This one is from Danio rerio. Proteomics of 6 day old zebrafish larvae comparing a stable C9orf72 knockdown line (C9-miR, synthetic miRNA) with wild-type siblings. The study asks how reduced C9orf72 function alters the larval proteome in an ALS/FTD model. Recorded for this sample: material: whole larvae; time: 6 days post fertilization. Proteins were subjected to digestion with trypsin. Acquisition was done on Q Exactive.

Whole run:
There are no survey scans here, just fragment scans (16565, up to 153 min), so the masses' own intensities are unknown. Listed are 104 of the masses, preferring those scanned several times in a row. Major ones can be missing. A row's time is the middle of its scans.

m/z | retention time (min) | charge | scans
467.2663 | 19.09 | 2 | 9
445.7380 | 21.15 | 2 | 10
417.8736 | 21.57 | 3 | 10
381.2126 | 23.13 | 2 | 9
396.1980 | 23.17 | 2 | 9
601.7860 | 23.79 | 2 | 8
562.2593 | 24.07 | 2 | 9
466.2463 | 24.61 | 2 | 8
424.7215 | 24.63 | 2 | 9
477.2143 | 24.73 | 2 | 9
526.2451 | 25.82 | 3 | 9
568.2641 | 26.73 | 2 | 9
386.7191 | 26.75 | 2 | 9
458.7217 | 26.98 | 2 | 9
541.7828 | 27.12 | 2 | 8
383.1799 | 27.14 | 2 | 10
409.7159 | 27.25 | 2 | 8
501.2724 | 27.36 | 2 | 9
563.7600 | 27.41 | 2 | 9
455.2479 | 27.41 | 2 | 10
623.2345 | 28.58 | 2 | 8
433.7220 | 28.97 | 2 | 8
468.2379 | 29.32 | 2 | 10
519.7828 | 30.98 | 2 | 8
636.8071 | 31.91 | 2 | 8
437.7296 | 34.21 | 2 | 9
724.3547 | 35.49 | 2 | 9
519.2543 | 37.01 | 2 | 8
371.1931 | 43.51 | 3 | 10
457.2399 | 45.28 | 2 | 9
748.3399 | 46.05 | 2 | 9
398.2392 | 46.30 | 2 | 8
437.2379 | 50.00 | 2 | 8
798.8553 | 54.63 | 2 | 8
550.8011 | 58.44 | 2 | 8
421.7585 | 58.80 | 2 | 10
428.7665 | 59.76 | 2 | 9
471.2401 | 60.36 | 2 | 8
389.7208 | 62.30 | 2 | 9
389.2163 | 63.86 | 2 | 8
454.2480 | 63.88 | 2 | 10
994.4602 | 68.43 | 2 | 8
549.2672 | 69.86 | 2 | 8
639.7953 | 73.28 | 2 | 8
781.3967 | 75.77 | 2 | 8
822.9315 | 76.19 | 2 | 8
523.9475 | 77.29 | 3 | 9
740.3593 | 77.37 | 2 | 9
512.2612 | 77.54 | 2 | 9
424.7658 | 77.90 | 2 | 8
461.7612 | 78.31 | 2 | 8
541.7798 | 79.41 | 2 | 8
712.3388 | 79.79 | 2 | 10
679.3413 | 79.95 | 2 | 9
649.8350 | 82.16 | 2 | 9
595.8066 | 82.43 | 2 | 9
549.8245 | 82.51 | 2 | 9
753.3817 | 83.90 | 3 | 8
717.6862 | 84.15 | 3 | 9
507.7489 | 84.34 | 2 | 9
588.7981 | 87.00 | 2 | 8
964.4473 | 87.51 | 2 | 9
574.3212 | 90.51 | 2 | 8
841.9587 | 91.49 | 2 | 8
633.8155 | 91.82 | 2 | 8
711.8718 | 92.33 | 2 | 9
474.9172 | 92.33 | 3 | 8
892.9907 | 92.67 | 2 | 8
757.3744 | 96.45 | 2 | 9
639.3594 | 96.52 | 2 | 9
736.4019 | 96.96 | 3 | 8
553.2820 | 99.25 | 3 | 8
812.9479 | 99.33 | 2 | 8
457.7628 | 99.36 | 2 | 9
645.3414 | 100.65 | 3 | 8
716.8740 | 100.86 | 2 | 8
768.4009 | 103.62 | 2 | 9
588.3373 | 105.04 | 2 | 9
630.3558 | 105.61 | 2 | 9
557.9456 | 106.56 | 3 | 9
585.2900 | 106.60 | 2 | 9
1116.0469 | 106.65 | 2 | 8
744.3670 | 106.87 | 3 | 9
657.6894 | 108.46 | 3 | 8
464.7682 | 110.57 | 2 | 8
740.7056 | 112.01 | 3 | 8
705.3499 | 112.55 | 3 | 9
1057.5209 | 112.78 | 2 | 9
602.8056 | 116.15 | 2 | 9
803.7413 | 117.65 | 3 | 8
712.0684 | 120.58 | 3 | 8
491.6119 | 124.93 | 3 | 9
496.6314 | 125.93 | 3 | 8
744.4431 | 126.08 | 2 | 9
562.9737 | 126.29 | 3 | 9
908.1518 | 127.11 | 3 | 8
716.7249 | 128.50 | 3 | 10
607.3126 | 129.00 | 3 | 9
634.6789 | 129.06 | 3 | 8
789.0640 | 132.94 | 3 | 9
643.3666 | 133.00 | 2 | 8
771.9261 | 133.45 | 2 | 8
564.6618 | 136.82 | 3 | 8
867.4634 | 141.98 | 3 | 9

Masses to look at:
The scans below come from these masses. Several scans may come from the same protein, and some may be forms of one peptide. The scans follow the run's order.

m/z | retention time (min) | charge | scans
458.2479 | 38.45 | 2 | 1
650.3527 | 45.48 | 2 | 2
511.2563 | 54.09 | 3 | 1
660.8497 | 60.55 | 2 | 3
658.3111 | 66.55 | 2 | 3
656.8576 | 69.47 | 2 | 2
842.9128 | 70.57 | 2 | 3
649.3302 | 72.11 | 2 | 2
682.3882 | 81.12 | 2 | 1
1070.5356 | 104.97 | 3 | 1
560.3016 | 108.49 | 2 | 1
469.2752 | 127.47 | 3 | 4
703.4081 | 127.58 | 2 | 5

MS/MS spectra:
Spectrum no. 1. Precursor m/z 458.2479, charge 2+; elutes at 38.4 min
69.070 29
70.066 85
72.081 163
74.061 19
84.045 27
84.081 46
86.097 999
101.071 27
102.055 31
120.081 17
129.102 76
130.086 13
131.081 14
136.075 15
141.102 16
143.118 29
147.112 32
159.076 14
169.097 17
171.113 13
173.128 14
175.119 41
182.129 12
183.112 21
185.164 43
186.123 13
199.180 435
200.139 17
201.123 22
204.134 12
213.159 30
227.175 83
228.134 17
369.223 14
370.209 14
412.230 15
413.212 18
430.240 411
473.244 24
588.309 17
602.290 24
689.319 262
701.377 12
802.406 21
Match: IISGDPTGR (99%)
Source protein: Cadherin-2 (cdh2, Q90275)
Peak labels:
86.097: L/I immonium
199.180: a2
430.240: y4
689.319: y7
70.066: P immonium
227.175: b2
175.119: y1
602.290: y6
201.123: internal IS
183.112: internal IS-H2O
802.406: y8
74.061: T immonium
413.212: y4-NH3
412.230: y4-H2O
131.081: internal TG-CO
173.128: internal IS-CO
159.076: internal TG

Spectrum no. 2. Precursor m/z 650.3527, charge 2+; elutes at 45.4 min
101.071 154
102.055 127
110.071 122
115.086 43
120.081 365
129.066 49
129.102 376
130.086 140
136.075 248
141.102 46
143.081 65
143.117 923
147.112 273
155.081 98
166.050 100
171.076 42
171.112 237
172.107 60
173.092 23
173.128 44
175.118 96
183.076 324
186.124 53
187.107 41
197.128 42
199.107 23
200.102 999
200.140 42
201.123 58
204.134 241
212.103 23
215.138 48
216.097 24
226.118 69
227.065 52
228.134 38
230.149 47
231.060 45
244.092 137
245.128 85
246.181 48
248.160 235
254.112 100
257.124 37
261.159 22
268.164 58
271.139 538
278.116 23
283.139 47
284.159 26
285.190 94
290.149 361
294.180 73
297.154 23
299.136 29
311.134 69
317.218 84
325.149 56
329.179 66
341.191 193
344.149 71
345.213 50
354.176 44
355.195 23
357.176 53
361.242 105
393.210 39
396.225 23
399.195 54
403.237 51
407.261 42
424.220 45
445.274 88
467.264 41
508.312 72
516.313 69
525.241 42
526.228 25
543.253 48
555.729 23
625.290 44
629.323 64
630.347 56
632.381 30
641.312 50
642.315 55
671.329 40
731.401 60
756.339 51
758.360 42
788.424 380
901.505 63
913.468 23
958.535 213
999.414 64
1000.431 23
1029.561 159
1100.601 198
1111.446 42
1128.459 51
Match: AQAAGIGTNAQAVK (99%)
Source protein: a variant or close relative of calpain-2 (capn2a, Q5BLH5)
Peak labels:
200.102: b2
271.139: b3
788.424: y8
129.102: y1-H2O
183.076: b2-NH3
147.112: y1
958.535: y10
1100.601: y12
1029.561: y11
101.071: Q immonium
130.086: y1-NH3
254.112: b3-NH3
445.274: y4
317.218: y3
516.313: y5
329.179: internal GIGT
901.505: y9
731.401: y7
172.107: a2
630.347: y6
325.149: b4-NH3
399.195: b5
246.181: y2
228.134: internal GIG

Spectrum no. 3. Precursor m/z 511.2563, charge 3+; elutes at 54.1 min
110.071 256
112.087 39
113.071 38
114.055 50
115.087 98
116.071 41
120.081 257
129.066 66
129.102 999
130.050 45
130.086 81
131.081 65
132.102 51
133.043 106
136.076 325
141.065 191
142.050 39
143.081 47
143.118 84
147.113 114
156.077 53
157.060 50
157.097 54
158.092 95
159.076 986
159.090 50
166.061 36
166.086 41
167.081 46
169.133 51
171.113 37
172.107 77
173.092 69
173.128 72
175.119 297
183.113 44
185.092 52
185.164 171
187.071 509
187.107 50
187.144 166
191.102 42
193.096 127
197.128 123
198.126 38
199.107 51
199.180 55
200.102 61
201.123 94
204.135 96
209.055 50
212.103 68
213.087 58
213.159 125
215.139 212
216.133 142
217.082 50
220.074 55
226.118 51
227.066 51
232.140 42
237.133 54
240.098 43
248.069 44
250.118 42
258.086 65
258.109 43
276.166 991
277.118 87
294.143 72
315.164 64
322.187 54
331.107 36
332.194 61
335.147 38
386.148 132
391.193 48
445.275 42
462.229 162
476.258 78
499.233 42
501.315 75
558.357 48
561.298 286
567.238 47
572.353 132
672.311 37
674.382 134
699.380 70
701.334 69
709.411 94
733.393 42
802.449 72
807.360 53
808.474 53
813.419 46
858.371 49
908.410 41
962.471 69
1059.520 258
Match: DAASKPC[+57.0215]QIVADTR (99%)
Source protein: Elongation factor 2b (eef2b, Q6P3J5)
Peak labels:
276.166: y2
159.076: a2
187.071: b2
175.119: y1
561.298: y5
1059.520: y9
462.229: y4
674.382: y6
386.148: internal PC[+57.0215]Q
133.043: C(cam) immonium
158.092: y1-NH3
962.471: y8
858.371: b8
391.193: y3
240.098: b3-H2O
258.109: b3
499.233: internal PC[+57.0215]QI
112.087: R-NH3 immonium

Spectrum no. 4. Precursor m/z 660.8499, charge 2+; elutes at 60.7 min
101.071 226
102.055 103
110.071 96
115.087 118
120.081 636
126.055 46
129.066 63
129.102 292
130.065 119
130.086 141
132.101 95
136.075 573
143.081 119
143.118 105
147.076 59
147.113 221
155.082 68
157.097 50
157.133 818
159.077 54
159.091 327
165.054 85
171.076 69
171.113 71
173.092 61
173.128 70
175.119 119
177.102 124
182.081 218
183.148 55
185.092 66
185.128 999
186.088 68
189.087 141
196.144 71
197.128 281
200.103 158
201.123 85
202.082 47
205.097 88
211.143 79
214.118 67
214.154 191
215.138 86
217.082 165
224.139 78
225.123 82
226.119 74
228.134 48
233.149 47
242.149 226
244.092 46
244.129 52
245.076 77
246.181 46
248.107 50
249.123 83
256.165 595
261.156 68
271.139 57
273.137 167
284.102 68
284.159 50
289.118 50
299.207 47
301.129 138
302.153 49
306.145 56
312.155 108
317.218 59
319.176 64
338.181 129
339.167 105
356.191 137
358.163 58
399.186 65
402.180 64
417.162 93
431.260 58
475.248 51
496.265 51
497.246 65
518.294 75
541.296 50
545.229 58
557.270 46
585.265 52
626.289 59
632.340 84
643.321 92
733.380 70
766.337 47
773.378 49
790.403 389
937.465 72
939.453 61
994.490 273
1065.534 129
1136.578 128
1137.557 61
Match: ALAAGFGTNSNAVK (99%)
Source protein: calpain-2 (capn2a, Q5BLH5)
Peak labels:
185.128: b2
157.133: a2
120.081: F immonium
256.165: b3
790.403: y8
129.102: y1-H2O
994.490: y10
147.113: y1
200.103: internal AAG
130.086: y1-NH3
1065.534: y11
1136.578: y12
632.340: y6
518.294: y5
937.465: y9
733.380: y7
317.218: y3
431.260: y4
306.145: internal FGT
773.378: y8-NH3
299.207: y3-H2O
246.181: y2

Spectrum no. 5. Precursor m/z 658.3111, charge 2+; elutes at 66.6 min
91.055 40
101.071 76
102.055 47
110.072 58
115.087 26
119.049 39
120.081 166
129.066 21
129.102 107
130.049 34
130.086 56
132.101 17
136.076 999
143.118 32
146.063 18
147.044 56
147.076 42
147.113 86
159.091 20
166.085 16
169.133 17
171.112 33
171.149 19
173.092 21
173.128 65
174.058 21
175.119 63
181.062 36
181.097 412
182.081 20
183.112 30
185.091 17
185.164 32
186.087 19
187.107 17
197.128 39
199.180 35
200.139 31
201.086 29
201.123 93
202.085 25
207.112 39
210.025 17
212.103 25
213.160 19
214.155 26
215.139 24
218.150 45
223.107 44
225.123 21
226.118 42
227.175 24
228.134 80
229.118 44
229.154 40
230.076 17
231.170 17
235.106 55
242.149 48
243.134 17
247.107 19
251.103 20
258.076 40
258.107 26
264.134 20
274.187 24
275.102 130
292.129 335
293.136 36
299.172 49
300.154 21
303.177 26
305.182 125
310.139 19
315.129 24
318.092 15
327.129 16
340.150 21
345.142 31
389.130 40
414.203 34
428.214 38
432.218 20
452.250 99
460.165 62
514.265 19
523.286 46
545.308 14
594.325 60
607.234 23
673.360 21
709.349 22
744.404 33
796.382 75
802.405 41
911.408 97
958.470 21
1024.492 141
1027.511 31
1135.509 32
Match: YQIDSDAAFSAK (99%)
Source protein: Non-selective voltage-gated ion channel VDAC1 (vdac1, Q6NWC1)
Peak labels:
136.076: Y immonium
292.129: b2
120.081: F immonium
1024.492: y10
275.102: b2-NH3
305.182: y3
129.102: y1-H2O
452.250: y4
911.408: y9
201.123: y2-NH3
147.113: y1
101.071: Q immonium
796.382: y8
594.325: y6
130.086: y1-NH3
235.106: internal FS
242.149: internal QI
523.286: y5
218.150: y2
229.118: internal ID
389.130: internal DSDA
207.112: internal FS-CO
345.142: internal SDAA
200.139: y2-H2O
258.107: internal DAA
214.155: internal QI-CO
709.349: y7
264.134: a2
318.092: internal DSD

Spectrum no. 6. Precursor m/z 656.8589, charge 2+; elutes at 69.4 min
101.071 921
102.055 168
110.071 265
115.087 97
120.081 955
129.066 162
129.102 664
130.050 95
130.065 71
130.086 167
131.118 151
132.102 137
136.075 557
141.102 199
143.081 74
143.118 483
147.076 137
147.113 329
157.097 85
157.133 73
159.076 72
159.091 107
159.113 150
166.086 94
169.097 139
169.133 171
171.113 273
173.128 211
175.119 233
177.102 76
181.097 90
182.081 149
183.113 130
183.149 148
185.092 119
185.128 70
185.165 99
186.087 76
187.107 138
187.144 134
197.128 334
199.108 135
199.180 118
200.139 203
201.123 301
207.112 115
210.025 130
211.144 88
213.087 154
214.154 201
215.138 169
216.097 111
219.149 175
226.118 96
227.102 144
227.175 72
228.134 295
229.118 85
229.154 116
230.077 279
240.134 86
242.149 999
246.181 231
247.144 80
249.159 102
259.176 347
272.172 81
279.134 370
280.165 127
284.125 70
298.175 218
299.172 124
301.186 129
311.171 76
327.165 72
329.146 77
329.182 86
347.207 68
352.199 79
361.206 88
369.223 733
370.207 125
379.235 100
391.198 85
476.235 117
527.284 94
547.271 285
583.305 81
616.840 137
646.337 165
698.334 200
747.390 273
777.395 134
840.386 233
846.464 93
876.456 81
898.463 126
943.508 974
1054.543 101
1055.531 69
Match: AGLQPVTVADDVK (99%)
Source protein: Protein RCC2 homolog (rcc2, Q6NYE2)
Peak labels:
242.149: b3
943.508: y9
101.071: a2
129.102: y1-H2O
147.113: y1
547.271: y5
747.390: y7
246.181: y2
298.175: internal PVT
214.154: a3
130.086: y1-NH3
646.337: y6
129.066: b2
280.165: internal PVT-H2O
370.207: b4
299.172: internal GLQ
476.235: y4
229.154: y2-NH3
1054.543: y10-NH3
527.284: y10-H2O^2+
846.464: y8
361.206: y3
583.305: internal PVTVAD
352.199: b4-H2O

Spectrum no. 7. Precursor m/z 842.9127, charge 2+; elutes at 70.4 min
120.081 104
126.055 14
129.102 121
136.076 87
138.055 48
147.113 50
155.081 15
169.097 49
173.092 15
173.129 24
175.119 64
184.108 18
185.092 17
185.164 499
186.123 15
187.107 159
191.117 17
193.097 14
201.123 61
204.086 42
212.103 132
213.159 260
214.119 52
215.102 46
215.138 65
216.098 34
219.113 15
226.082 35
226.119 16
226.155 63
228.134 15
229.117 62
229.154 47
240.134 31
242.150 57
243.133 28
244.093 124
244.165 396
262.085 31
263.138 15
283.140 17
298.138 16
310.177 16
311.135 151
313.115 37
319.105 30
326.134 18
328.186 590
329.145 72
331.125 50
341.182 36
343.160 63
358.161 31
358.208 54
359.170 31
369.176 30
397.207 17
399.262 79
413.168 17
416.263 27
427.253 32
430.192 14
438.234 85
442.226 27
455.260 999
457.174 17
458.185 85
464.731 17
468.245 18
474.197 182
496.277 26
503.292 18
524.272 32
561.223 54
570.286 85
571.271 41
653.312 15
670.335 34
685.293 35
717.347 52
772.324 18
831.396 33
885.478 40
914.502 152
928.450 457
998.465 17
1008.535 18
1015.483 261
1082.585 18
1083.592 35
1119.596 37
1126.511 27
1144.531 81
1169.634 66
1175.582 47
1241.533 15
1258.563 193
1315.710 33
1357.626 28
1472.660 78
Match: VIDVNESPNFDPNPK (99%)
Source protein: Cadherin-2 (cdh2, Q90275)
Peak labels:
455.260: y4
328.186: b3
185.164: a2
928.450: y8
244.165: y2
1015.483: y9
213.159: b2
1258.563: y11
474.197: internal PNFD
187.107: internal DV-CO
212.103: internal PN
244.093: internal NE
129.102: y1-H2O
120.081: F immonium
458.185: internal DVNE
438.234: y4-NH3
570.286: y5
1144.531: y10
399.262: a4
1472.660: y13
329.145: internal DVN
226.155: y2-H2O
343.160: internal VNE
229.117: internal ID
201.123: internal ID-CO
358.208: y3
214.119: internal VN
717.347: y6
147.113: y1
331.125: internal NES
215.102: internal DV
313.115: internal NES-H2O
341.182: y3-NH3
685.293: internal PNFDPN
226.082: internal NE-H2O
216.098: internal NE-CO
670.335: b6
831.396: y7
427.253: b4
524.272: b5-NH3
359.170: internal PNF
1357.626: y12
1126.511: y10-H2O
442.226: internal IDVN
184.108: internal PN-CO
185.092: internal SP
464.731: y8^2+
998.465: y9-NH3
310.177: b3-H2O
1241.533: y11-NH3
653.312: b6-NH3
186.123: internal VN-CO
430.192: internal VNES

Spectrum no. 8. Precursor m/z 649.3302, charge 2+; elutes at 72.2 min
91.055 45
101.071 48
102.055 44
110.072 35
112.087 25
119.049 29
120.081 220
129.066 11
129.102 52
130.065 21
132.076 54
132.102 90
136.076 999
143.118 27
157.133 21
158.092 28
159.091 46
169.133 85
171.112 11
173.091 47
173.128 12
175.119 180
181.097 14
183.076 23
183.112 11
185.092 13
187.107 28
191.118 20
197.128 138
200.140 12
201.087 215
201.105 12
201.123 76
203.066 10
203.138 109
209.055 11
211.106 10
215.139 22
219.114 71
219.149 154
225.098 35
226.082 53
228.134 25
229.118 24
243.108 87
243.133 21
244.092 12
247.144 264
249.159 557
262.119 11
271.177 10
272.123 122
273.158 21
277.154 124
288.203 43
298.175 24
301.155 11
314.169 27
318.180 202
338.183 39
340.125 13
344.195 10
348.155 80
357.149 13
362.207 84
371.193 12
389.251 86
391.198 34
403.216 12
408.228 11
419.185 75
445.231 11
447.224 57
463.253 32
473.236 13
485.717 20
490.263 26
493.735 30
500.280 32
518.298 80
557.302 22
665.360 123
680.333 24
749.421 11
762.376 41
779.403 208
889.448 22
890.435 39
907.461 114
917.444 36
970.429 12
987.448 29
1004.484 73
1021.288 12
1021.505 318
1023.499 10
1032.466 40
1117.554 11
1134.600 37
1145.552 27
Match: YLNQNFETLR (99%)
Source protein: calpain-2 (capn2a, Q5BLH5)
Peak labels:
136.076: Y immonium
249.159: a2
1021.505: y8
120.081: F immonium
779.403: y6
175.119: y1
197.128: internal TL-H2O
277.154: b2
665.360: y5
907.461: y7
243.108: internal NQ
389.251: y3
1004.484: y8-NH3
101.071: Q immonium
102.055: E immonium
288.203: y2
762.376: y6-NH3
890.435: y7-NH3
391.198: b3
500.280: y4-H2O
158.092: y1-NH3
228.134: internal LN
112.087: R-NH3 immonium
889.448: y7-H2O
215.139: internal TL
357.149: internal NQN
200.140: internal LN-CO
445.231: y7-H2O^2+
262.119: internal NF
1117.554: y9-NH3
271.177: y2-NH3

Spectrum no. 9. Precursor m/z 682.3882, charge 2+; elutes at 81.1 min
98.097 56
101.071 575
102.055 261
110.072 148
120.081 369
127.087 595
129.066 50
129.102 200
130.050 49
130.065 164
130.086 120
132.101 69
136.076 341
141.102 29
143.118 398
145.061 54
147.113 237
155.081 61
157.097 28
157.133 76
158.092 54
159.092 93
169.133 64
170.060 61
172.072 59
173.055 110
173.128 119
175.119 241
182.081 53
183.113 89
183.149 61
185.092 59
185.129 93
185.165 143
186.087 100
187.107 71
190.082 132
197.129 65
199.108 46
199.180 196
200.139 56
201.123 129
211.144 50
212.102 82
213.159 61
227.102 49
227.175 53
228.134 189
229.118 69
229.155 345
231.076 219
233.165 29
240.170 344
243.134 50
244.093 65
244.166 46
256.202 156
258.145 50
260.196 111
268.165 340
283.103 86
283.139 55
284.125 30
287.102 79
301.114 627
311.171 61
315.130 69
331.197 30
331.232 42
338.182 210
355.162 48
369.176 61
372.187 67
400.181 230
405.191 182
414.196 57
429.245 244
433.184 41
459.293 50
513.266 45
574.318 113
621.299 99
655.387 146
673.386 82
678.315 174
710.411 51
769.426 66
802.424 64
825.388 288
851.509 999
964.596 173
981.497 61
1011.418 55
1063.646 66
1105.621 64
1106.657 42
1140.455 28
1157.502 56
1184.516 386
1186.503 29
Match: DGQVLPVPNVVAR (99%)
Source protein: Protein RCC2 homolog (rcc2, Q6NYE2)
Peak labels:
851.509: y8
301.114: b3
101.071: Q immonium
175.119: y1
400.181: b4
964.596: y9
655.387: y6
173.055: b2
283.103: b3-H2O
673.386: prec-H2O^2+
372.187: a4
311.171: internal VPN
145.061: a2
158.092: y1-NH3
513.266: b5

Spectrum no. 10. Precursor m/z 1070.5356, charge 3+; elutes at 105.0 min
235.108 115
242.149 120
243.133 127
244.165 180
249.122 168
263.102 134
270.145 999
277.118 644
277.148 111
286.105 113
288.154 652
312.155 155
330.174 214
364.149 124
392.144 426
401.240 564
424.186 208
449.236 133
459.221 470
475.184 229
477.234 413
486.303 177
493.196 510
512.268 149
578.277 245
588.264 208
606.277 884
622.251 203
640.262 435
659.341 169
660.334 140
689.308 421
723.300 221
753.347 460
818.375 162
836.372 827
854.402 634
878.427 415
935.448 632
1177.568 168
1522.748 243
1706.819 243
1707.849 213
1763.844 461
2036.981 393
Match: SSIIVAADDSTISWGPSPTFGELGYGDNKPK (90%)
Source protein: Protein RCC2 homolog (rcc2, Q6NYE2)
Peak labels:
270.145: b3-H2O
288.154: b3
401.240: b4
1763.844: y17
878.427: y8
2036.981: y19
1706.819: y16
1522.748: y14
244.165: y2
486.303: y4
1177.568: y11
242.149: internal VAA

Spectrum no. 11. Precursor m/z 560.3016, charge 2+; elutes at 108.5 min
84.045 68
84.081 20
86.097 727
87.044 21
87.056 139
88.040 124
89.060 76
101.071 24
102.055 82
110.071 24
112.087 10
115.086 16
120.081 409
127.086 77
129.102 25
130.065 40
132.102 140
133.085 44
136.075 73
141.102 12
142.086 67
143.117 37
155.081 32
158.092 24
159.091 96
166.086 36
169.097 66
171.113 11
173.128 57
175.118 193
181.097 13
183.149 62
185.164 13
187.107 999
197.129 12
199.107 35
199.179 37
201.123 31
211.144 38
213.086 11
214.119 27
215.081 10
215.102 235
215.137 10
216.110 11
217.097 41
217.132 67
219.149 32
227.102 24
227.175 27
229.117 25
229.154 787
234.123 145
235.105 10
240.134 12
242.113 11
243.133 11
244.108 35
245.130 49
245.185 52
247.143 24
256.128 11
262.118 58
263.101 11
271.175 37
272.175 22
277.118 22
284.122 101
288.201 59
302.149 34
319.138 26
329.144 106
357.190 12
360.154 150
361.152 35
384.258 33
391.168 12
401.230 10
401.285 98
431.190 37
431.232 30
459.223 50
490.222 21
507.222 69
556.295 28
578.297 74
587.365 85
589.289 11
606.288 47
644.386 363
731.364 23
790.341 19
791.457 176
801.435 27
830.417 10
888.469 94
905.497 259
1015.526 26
Match: DVNFGWLIR (99%)
Source protein: Cytochrome b (mt-cyb, Q9MIX8)
Peak labels:
187.107: a2
86.097: L/I immonium
120.081: F immonium
644.386: y5
905.497: y7
215.102: b2
175.118: y1
791.457: y6
234.123: internal NF-CO
87.056: N immonium
88.040: a1
329.144: b3
401.285: y3
159.091: W immonium
888.469: y7-NH3
587.365: y4
288.201: y2
262.118: internal NF
271.175: y2-NH3
199.179: internal LI-CO
244.108: internal GW
384.258: y3-NH3
214.119: internal VN
227.175: internal LI
319.138: internal NFG
158.092: y1-NH3
357.190: internal GWL
216.110: internal GW-CO
112.087: R-NH3 immonium

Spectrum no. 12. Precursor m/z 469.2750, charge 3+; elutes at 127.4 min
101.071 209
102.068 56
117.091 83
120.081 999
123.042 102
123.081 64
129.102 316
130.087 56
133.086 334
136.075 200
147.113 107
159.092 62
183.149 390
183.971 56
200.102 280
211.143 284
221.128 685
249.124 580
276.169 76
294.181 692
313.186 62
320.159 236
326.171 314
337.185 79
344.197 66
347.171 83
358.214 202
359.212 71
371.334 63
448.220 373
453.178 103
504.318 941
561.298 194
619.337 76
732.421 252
Match: TFAQLILDPIFK (99%)
Source protein: Elongation factor 2b (eef2b, Q6P3J5)
Peak labels:
120.081: F immonium
504.318: y4
294.181: y2
221.128: a2
249.124: b2
183.149: internal PI-CO
448.220: b4
129.102: y1-H2O
326.171: internal LDP
211.143: internal PI
200.102: internal AQ
732.421: y6
320.159: b3
101.071: Q immonium
358.214: internal PIF
561.298: b5
147.113: y1
347.171: internal FAQ
276.169: y2-H2O
619.337: y5
313.186: internal AQL
130.087: y1-NH3

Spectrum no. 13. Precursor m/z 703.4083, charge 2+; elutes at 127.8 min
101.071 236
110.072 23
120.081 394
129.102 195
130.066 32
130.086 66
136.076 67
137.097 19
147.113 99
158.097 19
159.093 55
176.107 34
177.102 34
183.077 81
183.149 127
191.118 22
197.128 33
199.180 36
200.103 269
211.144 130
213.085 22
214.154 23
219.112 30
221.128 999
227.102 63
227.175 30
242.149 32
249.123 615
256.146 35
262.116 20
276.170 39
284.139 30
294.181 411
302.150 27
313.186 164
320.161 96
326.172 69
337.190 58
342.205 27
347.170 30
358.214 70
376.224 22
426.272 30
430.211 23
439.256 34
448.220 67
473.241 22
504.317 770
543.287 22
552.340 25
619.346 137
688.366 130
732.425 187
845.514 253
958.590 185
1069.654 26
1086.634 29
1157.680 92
The same neutral mass as scan 12, at another charge and at about the same time. The peaks in common include scan 12's b2, b3, b4, y1, y2, y4, y5 and y6.
Match: TFAQLILDPIFK (99%)
Source protein: Elongation factor 2b (eef2b, Q6P3J5)
Peak labels:
221.128: a2
504.317: y4
249.123: b2
294.181: y2
120.081: F immonium
200.103: internal AQ
845.514: y7
101.071: Q immonium
129.102: y1-H2O
732.425: y6
958.590: y8
313.186: internal AQL
619.346: y5
211.144: internal PI
183.149: internal PI-CO
147.113: y1
320.161: b3
1157.680: y10
358.214: internal PIF
326.172: internal LDP
448.220: b4
130.086: y1-NH3
276.170: y2-H2O
199.180: internal LI-CO
439.256: internal ILDP
242.149: internal QL
227.175: internal LI
347.170: internal FAQ
426.272: internal AQLI
219.112: internal FA
302.150: b3-H2O
342.205: internal ILD
430.211: b4-H2O
214.154: internal QL-CO
191.118: internal FA-CO
473.241: internal DPIF
543.287: b5-H2O
213.085: internal DP

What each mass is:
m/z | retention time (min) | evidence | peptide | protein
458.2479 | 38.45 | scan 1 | IISGDPTGR | cdh2
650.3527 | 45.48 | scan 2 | AQAAGIGTNAQAVK | a variant or close relative of capn2a
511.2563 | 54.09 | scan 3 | DAASKPC[+57.0215]QIVADTR | eef2b
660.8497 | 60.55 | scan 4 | ALAAGFGTNSNAVK | capn2a
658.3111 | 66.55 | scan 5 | YQIDSDAAFSAK | vdac1
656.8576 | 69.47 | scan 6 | AGLQPVTVADDVK | rcc2
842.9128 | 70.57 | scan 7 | VIDVNESPNFDPNPK | cdh2
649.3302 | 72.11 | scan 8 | YLNQNFETLR | capn2a
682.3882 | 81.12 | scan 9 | DGQVLPVPNVVAR | rcc2
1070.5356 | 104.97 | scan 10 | SSIIVAADDSTISWGPSPTFGELGYGDNKPK | rcc2
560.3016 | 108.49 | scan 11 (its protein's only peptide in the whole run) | DVNFGWLIR | mt-cyb (rests on one peptide)
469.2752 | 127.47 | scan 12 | TFAQLILDPIFK | eef2b
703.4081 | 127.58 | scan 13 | TFAQLILDPIFK | eef2b

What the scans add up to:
- Scans 1 and 7: 2 peptides of Cadherin-2 (cdh2, Q90275). These scans cover residues 409-417 and 475-489 of its 893 residues.
- Scans 2, 4 and 8: 3 peptides of calpain-2 (capn2a, Q5BLH5) or of its close relatives.
- Scans 3, 12 and 13: 2 peptides of Elongation factor 2b (eef2b, Q6P3J5). These scans cover residues 288-299 and 826-839 of its 858 residues.
- Scans 6, 9 and 10: 3 peptides of Protein RCC2 homolog (rcc2, Q6NYE2). These scans cover residues 53-65, 294-306 and 413-443 of its 495 residues.